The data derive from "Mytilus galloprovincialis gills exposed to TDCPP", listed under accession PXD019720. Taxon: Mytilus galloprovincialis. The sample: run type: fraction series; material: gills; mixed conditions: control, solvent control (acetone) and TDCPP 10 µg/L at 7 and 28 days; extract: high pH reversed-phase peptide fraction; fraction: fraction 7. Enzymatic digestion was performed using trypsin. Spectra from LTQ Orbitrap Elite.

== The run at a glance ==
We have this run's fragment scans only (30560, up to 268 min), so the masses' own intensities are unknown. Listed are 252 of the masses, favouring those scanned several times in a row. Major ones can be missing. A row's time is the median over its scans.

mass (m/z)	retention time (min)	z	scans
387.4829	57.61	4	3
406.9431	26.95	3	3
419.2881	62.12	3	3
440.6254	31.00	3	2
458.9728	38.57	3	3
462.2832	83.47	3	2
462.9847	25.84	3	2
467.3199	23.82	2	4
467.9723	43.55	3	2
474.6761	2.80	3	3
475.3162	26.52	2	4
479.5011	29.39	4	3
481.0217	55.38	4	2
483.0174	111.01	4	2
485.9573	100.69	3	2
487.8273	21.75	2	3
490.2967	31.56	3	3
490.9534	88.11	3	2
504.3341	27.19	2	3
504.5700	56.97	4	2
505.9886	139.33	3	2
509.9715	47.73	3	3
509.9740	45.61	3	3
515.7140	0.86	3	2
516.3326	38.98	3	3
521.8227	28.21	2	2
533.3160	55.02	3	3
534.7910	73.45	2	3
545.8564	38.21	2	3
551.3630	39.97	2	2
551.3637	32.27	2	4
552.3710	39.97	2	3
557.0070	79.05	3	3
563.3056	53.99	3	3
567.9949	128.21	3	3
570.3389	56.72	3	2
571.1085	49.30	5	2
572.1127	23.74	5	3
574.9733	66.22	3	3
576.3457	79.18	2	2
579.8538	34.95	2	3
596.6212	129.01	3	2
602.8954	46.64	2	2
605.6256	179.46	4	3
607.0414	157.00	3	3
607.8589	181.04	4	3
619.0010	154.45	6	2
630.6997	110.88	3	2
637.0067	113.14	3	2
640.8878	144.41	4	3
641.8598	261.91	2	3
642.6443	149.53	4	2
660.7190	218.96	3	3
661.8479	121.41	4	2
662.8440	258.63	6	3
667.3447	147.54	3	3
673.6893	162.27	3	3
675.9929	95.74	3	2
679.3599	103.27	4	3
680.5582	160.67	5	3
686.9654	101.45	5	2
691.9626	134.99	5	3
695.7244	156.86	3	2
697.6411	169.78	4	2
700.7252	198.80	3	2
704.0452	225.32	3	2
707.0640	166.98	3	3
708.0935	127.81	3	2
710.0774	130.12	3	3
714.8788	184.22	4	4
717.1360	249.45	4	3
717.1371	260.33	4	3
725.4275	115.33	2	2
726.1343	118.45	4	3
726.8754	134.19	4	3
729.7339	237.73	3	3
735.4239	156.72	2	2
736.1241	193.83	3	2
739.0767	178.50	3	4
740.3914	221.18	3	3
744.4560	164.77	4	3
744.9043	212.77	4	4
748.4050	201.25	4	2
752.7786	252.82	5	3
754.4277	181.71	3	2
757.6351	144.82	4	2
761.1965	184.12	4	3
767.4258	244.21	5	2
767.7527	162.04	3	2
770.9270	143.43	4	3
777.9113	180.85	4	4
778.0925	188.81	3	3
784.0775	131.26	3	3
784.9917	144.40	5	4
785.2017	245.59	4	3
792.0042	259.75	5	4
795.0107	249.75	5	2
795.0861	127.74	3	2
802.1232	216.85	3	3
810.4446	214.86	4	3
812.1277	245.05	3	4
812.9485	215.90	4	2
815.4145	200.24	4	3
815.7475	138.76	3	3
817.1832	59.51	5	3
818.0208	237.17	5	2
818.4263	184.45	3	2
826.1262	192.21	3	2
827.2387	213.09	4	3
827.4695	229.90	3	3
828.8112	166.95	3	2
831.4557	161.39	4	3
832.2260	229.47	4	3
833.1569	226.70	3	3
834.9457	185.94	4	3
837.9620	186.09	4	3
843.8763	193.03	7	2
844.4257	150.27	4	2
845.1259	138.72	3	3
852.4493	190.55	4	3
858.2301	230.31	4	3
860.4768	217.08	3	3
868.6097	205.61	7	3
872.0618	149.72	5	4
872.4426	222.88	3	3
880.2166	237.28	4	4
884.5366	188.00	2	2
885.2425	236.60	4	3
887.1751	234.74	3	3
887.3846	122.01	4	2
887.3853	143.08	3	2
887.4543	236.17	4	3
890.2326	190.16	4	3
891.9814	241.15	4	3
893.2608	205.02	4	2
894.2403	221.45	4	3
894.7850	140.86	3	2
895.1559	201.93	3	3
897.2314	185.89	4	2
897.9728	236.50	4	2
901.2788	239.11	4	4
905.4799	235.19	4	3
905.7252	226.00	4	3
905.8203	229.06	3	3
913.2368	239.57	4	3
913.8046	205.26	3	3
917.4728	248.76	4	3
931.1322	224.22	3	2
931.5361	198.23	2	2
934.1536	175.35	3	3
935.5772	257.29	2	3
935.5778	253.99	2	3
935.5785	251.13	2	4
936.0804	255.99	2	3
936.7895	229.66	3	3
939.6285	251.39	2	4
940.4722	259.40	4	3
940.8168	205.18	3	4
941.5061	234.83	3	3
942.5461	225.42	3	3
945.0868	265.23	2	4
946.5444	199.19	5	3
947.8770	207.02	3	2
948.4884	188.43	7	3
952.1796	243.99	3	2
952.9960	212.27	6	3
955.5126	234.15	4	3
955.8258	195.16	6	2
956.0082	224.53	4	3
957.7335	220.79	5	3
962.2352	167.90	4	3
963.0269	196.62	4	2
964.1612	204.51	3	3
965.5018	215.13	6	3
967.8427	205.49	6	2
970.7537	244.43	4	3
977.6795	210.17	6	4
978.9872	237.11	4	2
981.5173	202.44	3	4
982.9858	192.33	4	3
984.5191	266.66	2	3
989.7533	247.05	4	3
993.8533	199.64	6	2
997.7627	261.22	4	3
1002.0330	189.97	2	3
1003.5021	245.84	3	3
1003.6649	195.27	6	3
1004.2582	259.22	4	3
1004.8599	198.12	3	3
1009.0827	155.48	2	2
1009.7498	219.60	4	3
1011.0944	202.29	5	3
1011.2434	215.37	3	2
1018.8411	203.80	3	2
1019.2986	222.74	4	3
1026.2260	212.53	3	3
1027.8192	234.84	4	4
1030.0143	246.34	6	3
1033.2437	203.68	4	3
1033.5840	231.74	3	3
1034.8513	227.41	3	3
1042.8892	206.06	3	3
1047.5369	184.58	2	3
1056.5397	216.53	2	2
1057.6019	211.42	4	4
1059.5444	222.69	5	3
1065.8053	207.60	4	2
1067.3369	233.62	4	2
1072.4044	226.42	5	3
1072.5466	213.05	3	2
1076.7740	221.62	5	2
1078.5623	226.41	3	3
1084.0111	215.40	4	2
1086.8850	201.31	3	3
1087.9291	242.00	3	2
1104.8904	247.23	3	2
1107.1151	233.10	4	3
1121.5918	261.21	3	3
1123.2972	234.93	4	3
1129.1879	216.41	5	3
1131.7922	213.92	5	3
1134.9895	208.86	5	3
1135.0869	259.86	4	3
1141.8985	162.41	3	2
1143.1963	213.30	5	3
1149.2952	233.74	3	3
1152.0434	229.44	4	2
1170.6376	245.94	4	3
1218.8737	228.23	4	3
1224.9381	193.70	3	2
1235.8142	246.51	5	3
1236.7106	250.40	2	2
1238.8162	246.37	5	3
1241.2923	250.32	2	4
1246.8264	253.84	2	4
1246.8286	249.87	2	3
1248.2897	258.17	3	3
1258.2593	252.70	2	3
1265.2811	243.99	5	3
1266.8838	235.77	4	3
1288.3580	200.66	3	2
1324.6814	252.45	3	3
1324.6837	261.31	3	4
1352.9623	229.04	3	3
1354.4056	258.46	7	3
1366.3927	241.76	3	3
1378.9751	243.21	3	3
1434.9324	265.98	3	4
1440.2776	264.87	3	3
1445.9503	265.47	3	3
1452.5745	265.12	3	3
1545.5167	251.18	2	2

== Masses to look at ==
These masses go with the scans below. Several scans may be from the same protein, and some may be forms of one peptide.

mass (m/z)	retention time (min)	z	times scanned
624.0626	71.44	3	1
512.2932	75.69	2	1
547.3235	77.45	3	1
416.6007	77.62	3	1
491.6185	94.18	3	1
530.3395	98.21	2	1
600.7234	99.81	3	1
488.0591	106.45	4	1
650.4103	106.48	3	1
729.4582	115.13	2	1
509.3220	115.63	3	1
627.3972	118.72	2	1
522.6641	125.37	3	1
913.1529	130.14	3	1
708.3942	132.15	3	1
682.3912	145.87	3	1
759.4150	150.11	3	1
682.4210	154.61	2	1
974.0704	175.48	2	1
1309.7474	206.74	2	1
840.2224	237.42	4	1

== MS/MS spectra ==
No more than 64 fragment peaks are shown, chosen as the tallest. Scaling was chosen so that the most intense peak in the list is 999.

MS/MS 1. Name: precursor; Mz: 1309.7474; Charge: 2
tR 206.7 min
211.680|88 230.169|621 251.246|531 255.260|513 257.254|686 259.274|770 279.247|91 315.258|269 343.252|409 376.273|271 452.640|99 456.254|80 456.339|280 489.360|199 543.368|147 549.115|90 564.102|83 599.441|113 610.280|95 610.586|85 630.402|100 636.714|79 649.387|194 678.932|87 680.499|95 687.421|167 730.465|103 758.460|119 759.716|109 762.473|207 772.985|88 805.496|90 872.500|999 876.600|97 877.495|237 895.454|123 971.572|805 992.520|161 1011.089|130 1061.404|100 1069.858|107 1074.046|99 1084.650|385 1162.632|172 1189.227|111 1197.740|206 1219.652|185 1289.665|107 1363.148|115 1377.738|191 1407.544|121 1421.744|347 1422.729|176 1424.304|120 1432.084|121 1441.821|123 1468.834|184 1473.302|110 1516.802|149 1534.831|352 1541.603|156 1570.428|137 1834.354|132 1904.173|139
Best match: [TMT6plex]-ILSSGANVILTTGGIDDLC[Carbamidomethyl]LK[TMT6plex]
Confidence: 99%
Competing matches: none
Annotation:
whole tag	230.17
a1	315.26
b1	343.25
y1	376.27
b2	456.34
y2	489.36
b3	543.37
b4	630.40
y3	649.39
b5	687.42
a6	730.47
b6	758.46
y4	762.47
b7	872.50
y5	877.50
b8	971.57
y6	992.52
b9	1084.65
y8	1162.63
b10	1197.74
y9	1219.65
y11	1421.74
y12-H2O	1516.80
y12	1534.83

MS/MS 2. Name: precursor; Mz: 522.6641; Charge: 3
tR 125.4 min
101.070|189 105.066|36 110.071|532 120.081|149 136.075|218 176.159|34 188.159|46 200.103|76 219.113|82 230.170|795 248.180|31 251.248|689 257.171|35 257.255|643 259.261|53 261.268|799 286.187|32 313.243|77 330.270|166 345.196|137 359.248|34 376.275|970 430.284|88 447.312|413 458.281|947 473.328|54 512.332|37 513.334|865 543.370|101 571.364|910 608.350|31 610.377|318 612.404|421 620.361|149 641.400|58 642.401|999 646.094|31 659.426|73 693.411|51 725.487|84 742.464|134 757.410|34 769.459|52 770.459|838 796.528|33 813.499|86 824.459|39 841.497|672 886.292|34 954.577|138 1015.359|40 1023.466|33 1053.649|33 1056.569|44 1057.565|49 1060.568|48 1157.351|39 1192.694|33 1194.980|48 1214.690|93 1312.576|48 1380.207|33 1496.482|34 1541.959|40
Best match: [TMT6plex]-DLLAQAIVHK[TMT6plex]
Confidence: 99%
Competing matches: none
Annotation:
Imm-Q	101.07
Imm-H	110.07
internal-AQ	200.10
whole tag	230.17
y2 2+	257.17
b1	345.20
y1-NH3	359.25
y1	376.28
a2	430.28
b2	458.28
y2	513.33
a3	543.37
b3	571.36
y3	612.40
b4	642.40
y4	725.49
a5	742.46
b5	770.46
y5	796.53
a6	813.50
b6	841.50
b7	954.58
b8	1053.65

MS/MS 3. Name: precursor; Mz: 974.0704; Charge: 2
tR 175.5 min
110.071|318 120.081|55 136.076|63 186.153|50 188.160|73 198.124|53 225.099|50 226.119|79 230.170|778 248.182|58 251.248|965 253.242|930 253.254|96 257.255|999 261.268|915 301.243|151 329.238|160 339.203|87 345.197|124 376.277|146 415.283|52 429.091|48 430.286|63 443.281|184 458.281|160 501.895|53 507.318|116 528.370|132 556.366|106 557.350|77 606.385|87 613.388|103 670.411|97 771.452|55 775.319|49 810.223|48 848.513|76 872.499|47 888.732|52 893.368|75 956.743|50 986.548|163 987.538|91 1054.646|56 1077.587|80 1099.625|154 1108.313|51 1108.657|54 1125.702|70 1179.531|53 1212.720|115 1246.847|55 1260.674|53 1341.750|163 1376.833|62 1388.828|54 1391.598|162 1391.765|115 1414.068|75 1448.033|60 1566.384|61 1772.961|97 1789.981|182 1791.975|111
Best match: [TMT6plex]-VNIGGTTNLLEVMK[TMT6plex]
Confidence: 99%
Competing matches: none
Annotation:
whole tag	230.17
a1	301.24
b1	329.24
y1	376.28
a2	415.28
b2	443.28
y2	507.32
a3	528.37
b3	556.37
y3	606.39
b4	613.39
b5	670.41
b6	771.45
y5	848.51
b7	872.50
b8	986.55
b9	1099.63
b10	1212.72
b11	1341.75
y11	1391.77

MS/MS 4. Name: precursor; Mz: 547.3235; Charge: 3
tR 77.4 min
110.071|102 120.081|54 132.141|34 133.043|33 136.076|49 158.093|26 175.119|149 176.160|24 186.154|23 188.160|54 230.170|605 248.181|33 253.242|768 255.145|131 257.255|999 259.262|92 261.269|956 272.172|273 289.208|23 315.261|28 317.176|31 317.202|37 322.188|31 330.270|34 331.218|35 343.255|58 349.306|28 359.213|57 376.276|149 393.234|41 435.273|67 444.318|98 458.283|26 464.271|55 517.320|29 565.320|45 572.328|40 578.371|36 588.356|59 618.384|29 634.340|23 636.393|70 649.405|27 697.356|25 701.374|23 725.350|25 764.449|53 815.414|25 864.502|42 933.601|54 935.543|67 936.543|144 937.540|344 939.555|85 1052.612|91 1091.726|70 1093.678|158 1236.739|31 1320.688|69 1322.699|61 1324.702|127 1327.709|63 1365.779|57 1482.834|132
Best match: [TMT6plex]-SVTAPYK[TMT6plex]YPR
Confidence: 90%
Competing matches: none
Annotation:
Imm-Y	136.08
y1-NH3	158.09
y1	175.12
whole tag	230.17
y2-NH3	255.15
y2	272.17
a1	289.21
b1	317.20
b3	517.32
b4	588.36
y6	1052.61

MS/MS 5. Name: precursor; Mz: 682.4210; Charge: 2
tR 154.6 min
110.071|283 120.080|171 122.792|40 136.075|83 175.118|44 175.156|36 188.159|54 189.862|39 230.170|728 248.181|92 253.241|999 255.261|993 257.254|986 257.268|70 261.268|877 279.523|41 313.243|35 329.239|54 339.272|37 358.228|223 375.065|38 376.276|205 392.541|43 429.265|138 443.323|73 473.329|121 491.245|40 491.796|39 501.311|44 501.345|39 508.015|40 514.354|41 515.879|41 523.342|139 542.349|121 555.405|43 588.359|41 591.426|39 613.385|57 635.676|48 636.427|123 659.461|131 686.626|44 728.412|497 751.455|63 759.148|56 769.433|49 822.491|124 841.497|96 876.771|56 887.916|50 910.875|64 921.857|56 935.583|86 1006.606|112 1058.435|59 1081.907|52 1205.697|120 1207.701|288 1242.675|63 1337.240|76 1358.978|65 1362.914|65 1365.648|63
Best match: [TMT6plex]-QALADLFK[TMT6plex]
Confidence: 99%
Competing matches: none
Annotation:
Imm-F	120.08
whole tag	230.17
b1	358.23
y1	376.28
b2	429.27
a3	514.35
y2	523.34
b3	542.35
b4	613.39
y3	636.43
b5	728.41
y4	751.46
y5	822.49
b6	841.50
y6	935.58
y7	1006.61

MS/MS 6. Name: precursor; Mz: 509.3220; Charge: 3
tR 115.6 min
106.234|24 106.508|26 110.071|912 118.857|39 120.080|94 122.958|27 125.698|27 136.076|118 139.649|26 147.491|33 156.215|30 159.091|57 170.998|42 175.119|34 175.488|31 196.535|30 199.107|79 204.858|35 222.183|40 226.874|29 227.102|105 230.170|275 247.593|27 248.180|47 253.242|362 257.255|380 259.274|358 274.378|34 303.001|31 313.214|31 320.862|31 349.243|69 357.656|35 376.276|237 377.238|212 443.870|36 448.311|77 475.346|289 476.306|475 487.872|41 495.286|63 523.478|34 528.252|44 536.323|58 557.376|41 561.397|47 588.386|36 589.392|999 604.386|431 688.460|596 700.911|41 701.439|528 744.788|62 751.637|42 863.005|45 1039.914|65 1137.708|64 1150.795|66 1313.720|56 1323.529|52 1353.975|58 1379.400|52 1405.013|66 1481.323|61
Best match: [TMT6plex]-FVLVHPEVK[TMT6plex]
Confidence: 99%
Competing matches: none
Annotation:
Imm-H	110.07
Imm-F	120.08
internal-PE-CO	199.11
internal-PE	227.10
whole tag	230.17
a1	349.24
y1	376.28
b1	377.24
a2	448.31
y2	475.35
b2	476.31
a3	561.40
b3	589.39
y3	604.39
b4	688.46
y4	701.44

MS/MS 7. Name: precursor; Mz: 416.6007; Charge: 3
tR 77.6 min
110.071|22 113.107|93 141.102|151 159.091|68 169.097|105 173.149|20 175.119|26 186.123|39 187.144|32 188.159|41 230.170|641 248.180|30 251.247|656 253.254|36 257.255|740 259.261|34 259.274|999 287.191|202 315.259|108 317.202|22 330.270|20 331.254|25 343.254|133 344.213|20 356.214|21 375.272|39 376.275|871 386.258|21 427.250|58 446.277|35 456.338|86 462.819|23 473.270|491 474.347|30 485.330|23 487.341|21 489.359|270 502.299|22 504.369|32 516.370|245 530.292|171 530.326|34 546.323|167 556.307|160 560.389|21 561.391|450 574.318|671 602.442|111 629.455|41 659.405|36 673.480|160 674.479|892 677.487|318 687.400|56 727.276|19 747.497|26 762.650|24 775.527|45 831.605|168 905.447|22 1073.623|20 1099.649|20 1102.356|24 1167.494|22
Best match: no confident match

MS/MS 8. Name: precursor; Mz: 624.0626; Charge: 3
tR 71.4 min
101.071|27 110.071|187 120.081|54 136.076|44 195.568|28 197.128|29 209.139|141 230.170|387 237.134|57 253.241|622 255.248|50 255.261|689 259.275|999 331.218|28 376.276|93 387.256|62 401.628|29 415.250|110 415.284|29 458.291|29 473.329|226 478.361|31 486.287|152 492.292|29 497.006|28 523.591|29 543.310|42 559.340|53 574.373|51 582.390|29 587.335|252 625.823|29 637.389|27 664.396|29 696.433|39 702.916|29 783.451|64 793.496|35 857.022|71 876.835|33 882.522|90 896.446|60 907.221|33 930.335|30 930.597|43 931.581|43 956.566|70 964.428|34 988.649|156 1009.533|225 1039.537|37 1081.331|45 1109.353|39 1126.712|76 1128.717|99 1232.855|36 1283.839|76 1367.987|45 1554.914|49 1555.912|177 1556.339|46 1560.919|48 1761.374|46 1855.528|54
Best match: [TMT6plex]-GQATPVVGK[TMT6plex]TPK[TMT6plex]
Confidence: 99%
Competing matches: none
Annotation:
Imm-Q	101.07
whole tag	230.17
y1	376.28
a2	387.26
b2	415.25
a3	458.29
y2	473.33
b3	486.29
a4	559.34
y3	574.37
b4	587.34
b6	783.45
b7	882.52
y5	988.65
y8	1283.84

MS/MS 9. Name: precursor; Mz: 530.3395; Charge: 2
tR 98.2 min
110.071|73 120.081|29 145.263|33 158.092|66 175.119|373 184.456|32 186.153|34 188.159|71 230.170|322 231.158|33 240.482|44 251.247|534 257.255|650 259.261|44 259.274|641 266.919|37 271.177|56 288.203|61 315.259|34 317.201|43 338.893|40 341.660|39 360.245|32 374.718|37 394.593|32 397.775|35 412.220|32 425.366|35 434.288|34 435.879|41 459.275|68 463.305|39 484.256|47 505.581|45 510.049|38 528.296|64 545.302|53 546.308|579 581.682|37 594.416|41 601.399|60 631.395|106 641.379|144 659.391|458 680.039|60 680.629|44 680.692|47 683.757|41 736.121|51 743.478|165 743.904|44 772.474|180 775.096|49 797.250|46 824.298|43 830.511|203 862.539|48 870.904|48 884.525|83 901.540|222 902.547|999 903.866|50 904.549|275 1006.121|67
Best match: [TMT6plex]-SAASIILR
Confidence: 98%
Competing matches: none
Annotation:
y1-NH3	158.09
y1	175.12
whole tag	230.17
y2-NH3	271.18
y2	288.20
b1	317.20
a2	360.25
b3	459.28
b4-H2O	528.30
b4	546.31
y5	601.40
a5	631.40
b5-H2O	641.38
b5	659.39
y7	743.48
b6	772.47

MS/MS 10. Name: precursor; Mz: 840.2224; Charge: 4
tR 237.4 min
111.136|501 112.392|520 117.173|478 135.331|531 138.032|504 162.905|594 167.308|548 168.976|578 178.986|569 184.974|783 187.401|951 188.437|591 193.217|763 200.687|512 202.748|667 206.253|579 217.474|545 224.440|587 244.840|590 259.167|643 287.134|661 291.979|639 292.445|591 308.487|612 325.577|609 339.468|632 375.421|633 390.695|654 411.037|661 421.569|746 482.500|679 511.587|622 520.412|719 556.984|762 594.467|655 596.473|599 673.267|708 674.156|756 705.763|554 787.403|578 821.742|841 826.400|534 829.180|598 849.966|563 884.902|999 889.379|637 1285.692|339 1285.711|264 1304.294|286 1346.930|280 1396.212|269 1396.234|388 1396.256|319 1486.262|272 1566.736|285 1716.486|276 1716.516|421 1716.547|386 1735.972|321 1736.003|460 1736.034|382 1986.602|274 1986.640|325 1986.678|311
Best match: unassigned

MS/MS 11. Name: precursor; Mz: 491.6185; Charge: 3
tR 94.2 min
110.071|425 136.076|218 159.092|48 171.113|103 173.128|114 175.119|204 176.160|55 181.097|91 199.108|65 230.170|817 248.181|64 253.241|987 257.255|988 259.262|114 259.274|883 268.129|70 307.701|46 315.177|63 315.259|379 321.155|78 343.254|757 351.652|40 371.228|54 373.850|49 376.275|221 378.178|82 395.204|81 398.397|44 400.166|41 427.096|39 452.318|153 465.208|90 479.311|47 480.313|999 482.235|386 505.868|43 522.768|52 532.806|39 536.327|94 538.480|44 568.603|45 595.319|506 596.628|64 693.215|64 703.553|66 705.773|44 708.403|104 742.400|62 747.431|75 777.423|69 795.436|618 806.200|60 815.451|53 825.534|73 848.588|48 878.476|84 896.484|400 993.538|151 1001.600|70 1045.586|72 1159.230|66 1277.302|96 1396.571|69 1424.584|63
Best match: [TMT6plex]-IHPTSIISGYR
Confidence: 99%
Competing matches: none
Annotation:
Imm-H	110.07
Imm-Y	136.08
internal-PT-CO	171.11
y1	175.12
internal-PT-H2O	181.10
internal-PT	199.11
whole tag	230.17
a1	315.26
y2-NH3	321.16
b1	343.25
internal-IISG	371.23
y3-NH3	378.18
y3	395.20
a2	452.32
y4-NH3	465.21
b2	480.31
y4	482.24
y5	595.32
y6	708.40
b5-H2O	747.43
y7-H2O	777.42
y7	795.44
y8-H2O	878.48
y8	896.48
y9	993.54

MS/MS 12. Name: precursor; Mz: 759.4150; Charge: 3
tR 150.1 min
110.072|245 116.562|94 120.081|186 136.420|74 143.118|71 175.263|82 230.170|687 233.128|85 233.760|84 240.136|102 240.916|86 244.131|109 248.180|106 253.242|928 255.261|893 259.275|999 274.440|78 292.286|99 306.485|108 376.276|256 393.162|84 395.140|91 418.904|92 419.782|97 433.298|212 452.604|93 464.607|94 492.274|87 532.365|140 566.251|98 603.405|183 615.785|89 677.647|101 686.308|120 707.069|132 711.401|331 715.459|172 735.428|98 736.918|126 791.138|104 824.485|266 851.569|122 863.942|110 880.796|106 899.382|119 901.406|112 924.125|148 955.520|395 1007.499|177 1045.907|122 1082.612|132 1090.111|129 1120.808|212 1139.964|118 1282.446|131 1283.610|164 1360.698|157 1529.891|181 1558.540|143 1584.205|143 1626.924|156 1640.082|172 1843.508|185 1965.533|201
Best match: [TMT6plex]-GVPNNLMPYC[Carbamidomethyl]AQVAVGK[TMT6plex]
Confidence: 90%
Competing matches: none
Annotation:
whole tag	230.17
y1	376.28
y2	433.30
y3	532.37
y4	603.41
b5	711.40
b6	824.49
b7	955.52

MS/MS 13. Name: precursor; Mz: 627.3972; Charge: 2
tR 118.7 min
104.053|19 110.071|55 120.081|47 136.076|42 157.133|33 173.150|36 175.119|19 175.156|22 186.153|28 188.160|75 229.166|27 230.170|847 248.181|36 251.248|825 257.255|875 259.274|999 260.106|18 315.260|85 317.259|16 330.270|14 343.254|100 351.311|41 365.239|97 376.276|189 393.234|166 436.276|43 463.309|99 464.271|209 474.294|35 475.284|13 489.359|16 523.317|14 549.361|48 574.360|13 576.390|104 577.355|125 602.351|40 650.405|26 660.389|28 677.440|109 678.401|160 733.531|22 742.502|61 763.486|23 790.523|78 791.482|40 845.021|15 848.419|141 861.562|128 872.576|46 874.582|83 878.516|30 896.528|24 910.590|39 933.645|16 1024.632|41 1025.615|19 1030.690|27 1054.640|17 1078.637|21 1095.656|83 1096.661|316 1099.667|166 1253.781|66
Best match: [TMT6plex]-YALTLSK[TMT6plex]
Confidence: 99%
Competing matches: none
Annotation:
Imm-Y	136.08
whole tag	230.17
a1	365.24
y1	376.28
b1	393.23
a2	436.28
y2	463.31
b2	464.27
a3	549.36
y3	576.39
b3	577.36
a4	650.41
b4-H2O	660.39
y4	677.44
b4	678.40
a5	763.49
y5	790.52
b5	791.48
y6	861.56
b6	878.52
parent	1253.78

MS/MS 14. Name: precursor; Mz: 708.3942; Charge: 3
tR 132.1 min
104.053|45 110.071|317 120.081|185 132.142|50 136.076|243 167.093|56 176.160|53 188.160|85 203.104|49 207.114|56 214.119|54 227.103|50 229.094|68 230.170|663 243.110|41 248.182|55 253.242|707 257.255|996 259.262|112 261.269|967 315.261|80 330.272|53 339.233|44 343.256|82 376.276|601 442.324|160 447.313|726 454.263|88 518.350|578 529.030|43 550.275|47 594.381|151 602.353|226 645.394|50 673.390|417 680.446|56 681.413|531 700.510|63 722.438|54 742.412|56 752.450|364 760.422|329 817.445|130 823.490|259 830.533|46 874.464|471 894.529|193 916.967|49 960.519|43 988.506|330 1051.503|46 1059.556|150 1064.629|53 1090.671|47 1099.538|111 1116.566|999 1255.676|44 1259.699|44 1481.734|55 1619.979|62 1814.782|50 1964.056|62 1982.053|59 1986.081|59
Best match: [TMT6plex]-IVC[Carbamidomethyl]ASGGNAGLAAAYAAK[TMT6plex]
Confidence: 99%
Competing matches: none
Annotation:
Imm-Y	136.08
internal-AAA	214.12
internal-GGN	229.09
whole tag	230.17
internal-GNA	243.11
a1	315.26
b1	343.26
y1	376.28
b2	442.32
y2	447.31
y3	518.35
b3	602.35
a4	645.39
b4	673.39
y4	681.41
b5-H2O	742.41
y5	752.45
b5	760.42
b6	817.45
y6	823.49
b7	874.46
y7	894.53
a8	960.52
b8	988.51
y9	1064.63
b10-NH3	1099.54
b10	1116.57

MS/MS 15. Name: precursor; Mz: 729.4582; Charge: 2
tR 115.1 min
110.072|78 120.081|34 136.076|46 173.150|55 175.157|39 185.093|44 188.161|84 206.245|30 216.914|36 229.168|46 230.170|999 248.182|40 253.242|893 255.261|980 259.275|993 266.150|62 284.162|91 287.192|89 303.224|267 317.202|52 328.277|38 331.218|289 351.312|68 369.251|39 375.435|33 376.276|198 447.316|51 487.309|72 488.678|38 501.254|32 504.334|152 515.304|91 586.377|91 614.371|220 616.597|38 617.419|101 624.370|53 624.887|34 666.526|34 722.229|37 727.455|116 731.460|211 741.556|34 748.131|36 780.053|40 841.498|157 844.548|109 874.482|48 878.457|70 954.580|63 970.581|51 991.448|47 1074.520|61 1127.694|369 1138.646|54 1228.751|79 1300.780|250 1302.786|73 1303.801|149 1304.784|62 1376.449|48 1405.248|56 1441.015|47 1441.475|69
Best match: [TMT6plex]-TPSVINLQK[TMT6plex]
Confidence: 99%
Competing matches: none
Annotation:
whole tag	230.17
internal-PSV-H2O	266.15
internal-PSV	284.16
a1	303.22
b1	331.22
y1	376.28
a3	487.31
y2	504.33
b3	515.30
a4	586.38
b4	614.37
y3	617.42
internal-PSVINL	624.37
b5	727.46
y4	731.46
b6	841.50
y5	844.55
b7	954.58
y8	1127.69

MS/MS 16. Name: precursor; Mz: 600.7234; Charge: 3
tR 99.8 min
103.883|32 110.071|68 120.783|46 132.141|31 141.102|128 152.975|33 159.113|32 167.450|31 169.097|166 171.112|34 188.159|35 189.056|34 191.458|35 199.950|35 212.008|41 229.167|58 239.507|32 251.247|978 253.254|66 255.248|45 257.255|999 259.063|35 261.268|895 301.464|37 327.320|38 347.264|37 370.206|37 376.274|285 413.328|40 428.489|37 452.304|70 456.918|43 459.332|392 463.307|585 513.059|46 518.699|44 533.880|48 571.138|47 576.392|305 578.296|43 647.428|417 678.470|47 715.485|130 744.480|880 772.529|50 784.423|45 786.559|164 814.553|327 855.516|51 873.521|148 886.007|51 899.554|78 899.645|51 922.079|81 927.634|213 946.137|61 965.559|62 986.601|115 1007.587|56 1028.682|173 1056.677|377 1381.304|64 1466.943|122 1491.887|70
Best match: [TMT6plex]-K[TMT6plex]AGVLEPAISK[TMT6plex]
Confidence: 99%
Competing matches: none
Annotation:
y1	376.27
y2	463.31
y3	576.39
y4	647.43
b3	715.49
y5	744.48
a4	786.56
b4	814.55
y6-H2O	855.52
y6	873.52
a5	899.65
b5	927.63
y7	986.60
a6	1028.68
b6	1056.68

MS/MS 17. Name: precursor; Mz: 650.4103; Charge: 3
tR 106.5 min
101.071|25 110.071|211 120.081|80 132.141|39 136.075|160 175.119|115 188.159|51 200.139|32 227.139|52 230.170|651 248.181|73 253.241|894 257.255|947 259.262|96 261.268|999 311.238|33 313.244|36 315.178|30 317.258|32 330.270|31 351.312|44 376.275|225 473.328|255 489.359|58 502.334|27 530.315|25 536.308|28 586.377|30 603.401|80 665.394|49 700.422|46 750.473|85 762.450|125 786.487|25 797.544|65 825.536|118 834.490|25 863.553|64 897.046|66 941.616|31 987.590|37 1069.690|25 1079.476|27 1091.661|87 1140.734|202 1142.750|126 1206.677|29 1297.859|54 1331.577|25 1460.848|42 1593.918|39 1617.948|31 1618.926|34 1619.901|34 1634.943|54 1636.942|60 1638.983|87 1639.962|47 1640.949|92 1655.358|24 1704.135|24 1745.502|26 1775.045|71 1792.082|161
Best match: [TMT6plex]-RK[TMT6plex]DEVLFNIK[TMT6plex]
Confidence: 90%
Competing matches: none
Annotation:
Imm-F	120.08
whole tag	230.17
y1	376.28
y2	489.36
y3-NH3	586.38
y3	603.40
b7-NH3 2+	665.39
y4	750.47
y5	863.55
b4	987.59
y7	1091.66
y8	1206.68
b8	1460.85

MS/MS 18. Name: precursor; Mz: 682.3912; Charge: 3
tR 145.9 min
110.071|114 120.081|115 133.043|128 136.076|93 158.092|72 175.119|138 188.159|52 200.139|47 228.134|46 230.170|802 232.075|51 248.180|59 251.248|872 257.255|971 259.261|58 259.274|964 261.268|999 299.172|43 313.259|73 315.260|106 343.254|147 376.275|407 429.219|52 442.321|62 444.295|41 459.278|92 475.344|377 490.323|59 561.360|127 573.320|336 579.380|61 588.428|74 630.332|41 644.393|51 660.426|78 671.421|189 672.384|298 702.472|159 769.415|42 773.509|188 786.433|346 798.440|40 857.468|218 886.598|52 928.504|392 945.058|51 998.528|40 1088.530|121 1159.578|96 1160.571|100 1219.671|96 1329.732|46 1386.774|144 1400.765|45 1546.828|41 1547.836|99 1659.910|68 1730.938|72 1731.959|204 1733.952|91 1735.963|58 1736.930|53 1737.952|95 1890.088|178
Best match: [TMT6plex]-TQNVNAAC[Carbamidomethyl]AIANIVK[TMT6plex]
Confidence: 99%
Competing matches: none
Annotation:
Imm-C(cam)	133.04
whole tag	230.17
internal-IAN	299.17
y1	376.28
b2	459.28
y2	475.34
b3	573.32
y3	588.43
a4	644.39
b4	672.38
y4	702.47
y5	773.51
b5	786.43
b6	857.47
y6	886.60
b7	928.50
b8	1088.53
b9	1159.58
Likely interfering peptide: [TMT6plex]-LFAVGGK[TMT6plex]EDNLVLGR (3+, m/z 682.74): y1 175.12, y4 444.30, b2 490.32, b3 561.36, b4 660.43, y6 671.42

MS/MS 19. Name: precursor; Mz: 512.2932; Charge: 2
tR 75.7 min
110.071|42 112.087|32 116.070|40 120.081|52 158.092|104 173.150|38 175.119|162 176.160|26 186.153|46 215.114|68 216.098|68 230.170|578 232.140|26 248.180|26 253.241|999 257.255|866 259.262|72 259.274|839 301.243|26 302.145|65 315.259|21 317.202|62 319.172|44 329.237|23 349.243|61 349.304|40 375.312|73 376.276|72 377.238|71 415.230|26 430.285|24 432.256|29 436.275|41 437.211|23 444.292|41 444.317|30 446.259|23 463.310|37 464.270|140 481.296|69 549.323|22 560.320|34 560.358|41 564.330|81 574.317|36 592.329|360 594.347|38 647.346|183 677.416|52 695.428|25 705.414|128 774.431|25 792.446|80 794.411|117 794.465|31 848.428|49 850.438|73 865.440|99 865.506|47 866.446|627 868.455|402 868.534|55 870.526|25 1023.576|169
Best match: [TMT6plex]-FSQLSGR
Confidence: 99%
Competing matches: none
Annotation:
Imm-R-NH3	112.09
Imm-F	120.08
y1-NH3	158.09
y1	175.12
y2-NH3	215.11
whole tag	230.17
y2	232.14
y3-NH3	302.15
y3	319.17
a1	349.24
b1	377.24
y4-NH3	415.23
y4	432.26
a2	436.28
b2-H2O	446.26
b2	464.27
y5	560.32
a3	564.33
b3-H2O	574.32
b3	592.33
y6	647.35
a4	677.42
b4	705.41
b5-H2O	774.43
b5	792.45
parent	1023.58

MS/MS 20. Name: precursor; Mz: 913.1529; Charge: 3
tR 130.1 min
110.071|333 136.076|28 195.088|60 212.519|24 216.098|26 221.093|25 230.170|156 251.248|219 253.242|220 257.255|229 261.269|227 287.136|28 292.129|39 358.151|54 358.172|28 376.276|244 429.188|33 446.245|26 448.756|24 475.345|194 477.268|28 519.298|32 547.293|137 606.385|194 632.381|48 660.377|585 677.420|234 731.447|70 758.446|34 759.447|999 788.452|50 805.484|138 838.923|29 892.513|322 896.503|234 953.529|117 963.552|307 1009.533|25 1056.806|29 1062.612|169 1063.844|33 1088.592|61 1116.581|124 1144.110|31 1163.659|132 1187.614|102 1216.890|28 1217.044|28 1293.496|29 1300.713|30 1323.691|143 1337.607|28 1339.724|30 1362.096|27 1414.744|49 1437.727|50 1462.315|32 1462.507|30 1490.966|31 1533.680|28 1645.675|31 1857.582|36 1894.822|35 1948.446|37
Best match: [TMT6plex]-ESTLVHGYALNC[Carbamidomethyl]TVASQAMVK[TMT6plex]
Confidence: 98%
Competing matches: none
Annotation:
Imm-H	110.07
Imm-Y	136.08
internal-HG	195.09
internal-SQ	216.10
internal-GY	221.09
whole tag	230.17
internal-ASQ	287.14
internal-GYA	292.13
internal-HGY	358.15
internal-ASQA	358.17
y1	376.28
internal-HGYA	429.19
b2	446.25
b6 2+	448.76
y2	475.35
b7 2+	477.27
a3	519.30
b3	547.29
y3	606.39
a4	632.38
b4	660.38
y4	677.42
a5	731.45
b5	759.45
y5-NH3	788.45
y5	805.48
y6	892.51
b6	896.50
b7	953.53
y7	963.55
y8	1062.61
a8	1088.59
b8	1116.58
y9	1163.66
b9	1187.61
b10	1300.71
y10	1323.69
b11	1414.74
y11	1437.73

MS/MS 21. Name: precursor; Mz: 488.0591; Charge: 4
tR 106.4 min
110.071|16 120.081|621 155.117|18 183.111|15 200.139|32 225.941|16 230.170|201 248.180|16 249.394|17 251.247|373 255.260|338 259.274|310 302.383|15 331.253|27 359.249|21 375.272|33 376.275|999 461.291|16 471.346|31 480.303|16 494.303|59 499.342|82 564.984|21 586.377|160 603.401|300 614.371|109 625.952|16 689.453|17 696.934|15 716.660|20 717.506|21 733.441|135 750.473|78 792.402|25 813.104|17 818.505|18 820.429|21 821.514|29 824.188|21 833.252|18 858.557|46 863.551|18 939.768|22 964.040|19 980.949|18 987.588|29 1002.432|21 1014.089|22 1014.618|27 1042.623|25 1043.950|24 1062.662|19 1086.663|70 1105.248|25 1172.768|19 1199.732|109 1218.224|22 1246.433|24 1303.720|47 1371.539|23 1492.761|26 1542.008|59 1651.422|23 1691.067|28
Same neutral mass as scan 17, in a different charge state and at about the same time. Shared peaks include scan 17's b4, y1, y3, y4 and y5.
Best match: [TMT6plex]-RK[TMT6plex]DEVLFNIK[TMT6plex]
Confidence: 99%
Competing matches: none
Annotation:
Imm-F	120.08
whole tag	230.17
y1-NH3	359.25
y1	376.28
y2-H2O	471.35
b4 2+	494.30
y3-NH3	586.38
y3	603.40
y4-NH3	733.44
y4	750.47
b3	858.56
y5	863.55
b4	987.59
b5	1086.66
b6	1199.73

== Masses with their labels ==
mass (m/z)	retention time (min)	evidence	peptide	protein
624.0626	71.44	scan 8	[TMT6plex]-GQATPVVGK[TMT6plex]TPK[TMT6plex]	Translation initiation factor 4E (A0A8B6BYL3)
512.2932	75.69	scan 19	[TMT6plex]-FSQLSGR	Uncharacterized protein (A0A8B6BQZ3)
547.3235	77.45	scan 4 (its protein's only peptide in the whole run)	[TMT6plex]-SVTAPYK[TMT6plex]YPR	medium-chain acyl-CoA ligase (A0A8B6CMW4) (rests on one peptide)
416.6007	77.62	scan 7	unknown	-
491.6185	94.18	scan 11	[TMT6plex]-IHPTSIISGYR	T-complex protein 1 subunit alpha (A0A8B6DIG2)
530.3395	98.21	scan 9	[TMT6plex]-SAASIILR	T-complex protein 1 subunit alpha (A0A8B6DIG2)
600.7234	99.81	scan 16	[TMT6plex]-K[TMT6plex]AGVLEPAISK[TMT6plex]	T-complex protein 1 subunit alpha (A0A8B6DIG2)
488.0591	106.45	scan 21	[TMT6plex]-RK[TMT6plex]DEVLFNIK[TMT6plex]	Uncharacterized protein (A0A8B6BQZ3)
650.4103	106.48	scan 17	[TMT6plex]-RK[TMT6plex]DEVLFNIK[TMT6plex]	Uncharacterized protein (A0A8B6BQZ3)
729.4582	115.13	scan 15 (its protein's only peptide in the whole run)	[TMT6plex]-TPSVINLQK[TMT6plex]	MYND-type domain-containing protein (A0A8B6EJE9) (rests on one peptide)
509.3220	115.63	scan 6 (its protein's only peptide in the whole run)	[TMT6plex]-FVLVHPEVK[TMT6plex]	Pre-mRNA-splicing factor Syf1-like N-terminal HAT-repeats domain-containing protein (A0A8B6DUX5) (rests on one peptide)
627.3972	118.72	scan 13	[TMT6plex]-YALTLSK[TMT6plex]	DUF4590 domain-containing protein (A0A8B6GM98)
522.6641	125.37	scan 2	[TMT6plex]-DLLAQAIVHK[TMT6plex]	DUF4590 domain-containing protein (A0A8B6GM98)
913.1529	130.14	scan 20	[TMT6plex]-ESTLVHGYALNC[Carbamidomethyl]TVASQAMVK[TMT6plex]	T-complex protein 1 subunit alpha (A0A8B6DIG2)
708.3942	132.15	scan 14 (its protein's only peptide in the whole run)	[TMT6plex]-IVC[Carbamidomethyl]ASGGNAGLAAAYAAK[TMT6plex]	L-serine ammonia-lyase (A0A8B6FST8) (rests on one peptide)
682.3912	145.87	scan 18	[TMT6plex]-TQNVNAAC[Carbamidomethyl]AIANIVK[TMT6plex]	T-complex protein 1 subunit alpha (A0A8B6DIG2)
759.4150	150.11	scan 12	[TMT6plex]-GVPNNLMPYC[Carbamidomethyl]AQVAVGK[TMT6plex]	UDP-glucose 4-epimerase (A0A8B6EYS4)
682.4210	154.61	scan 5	[TMT6plex]-QALADLFK[TMT6plex]	UDP-glucose 4-epimerase (A0A8B6EYS4)
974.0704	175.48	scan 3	[TMT6plex]-VNIGGTTNLLEVMK[TMT6plex]	UDP-glucose 4-epimerase (A0A8B6EYS4)
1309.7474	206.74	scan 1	[TMT6plex]-ILSSGANVILTTGGIDDLC[Carbamidomethyl]LK[TMT6plex]	T-complex protein 1 subunit alpha (A0A8B6DIG2)
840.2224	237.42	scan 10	unknown	-

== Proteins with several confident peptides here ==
- Scans 1, 9, 11, 16, 18 and 20: 6 peptides of T-complex protein 1 subunit alpha (MGAL_10B085441, A0A8B6DIG2). These scans cover residues 22-36, 115-125, 218-238, 289-309, 382-389 and 511-521 of its 566 residues.
- Scans 2 and 13: 2 peptides of DUF4590 domain-containing protein (MGAL_10B080377, A0A8B6GM98). These scans cover residues 258-267 and 425-431 of its 1731 residues.
- Scans 3, 5 and 12: 3 peptides of UDP-glucose 4-epimerase (MGAL_10B002216, A0A8B6EYS4). These scans cover residues 94-101, 130-143 and 226-242 of its 374 residues.
- Scans 17, 19 and 21: 2 peptides of Uncharacterized protein (MGAL_10B011262, A0A8B6BQZ3). These scans cover residues 5-11 and 83-92 of its 146 residues.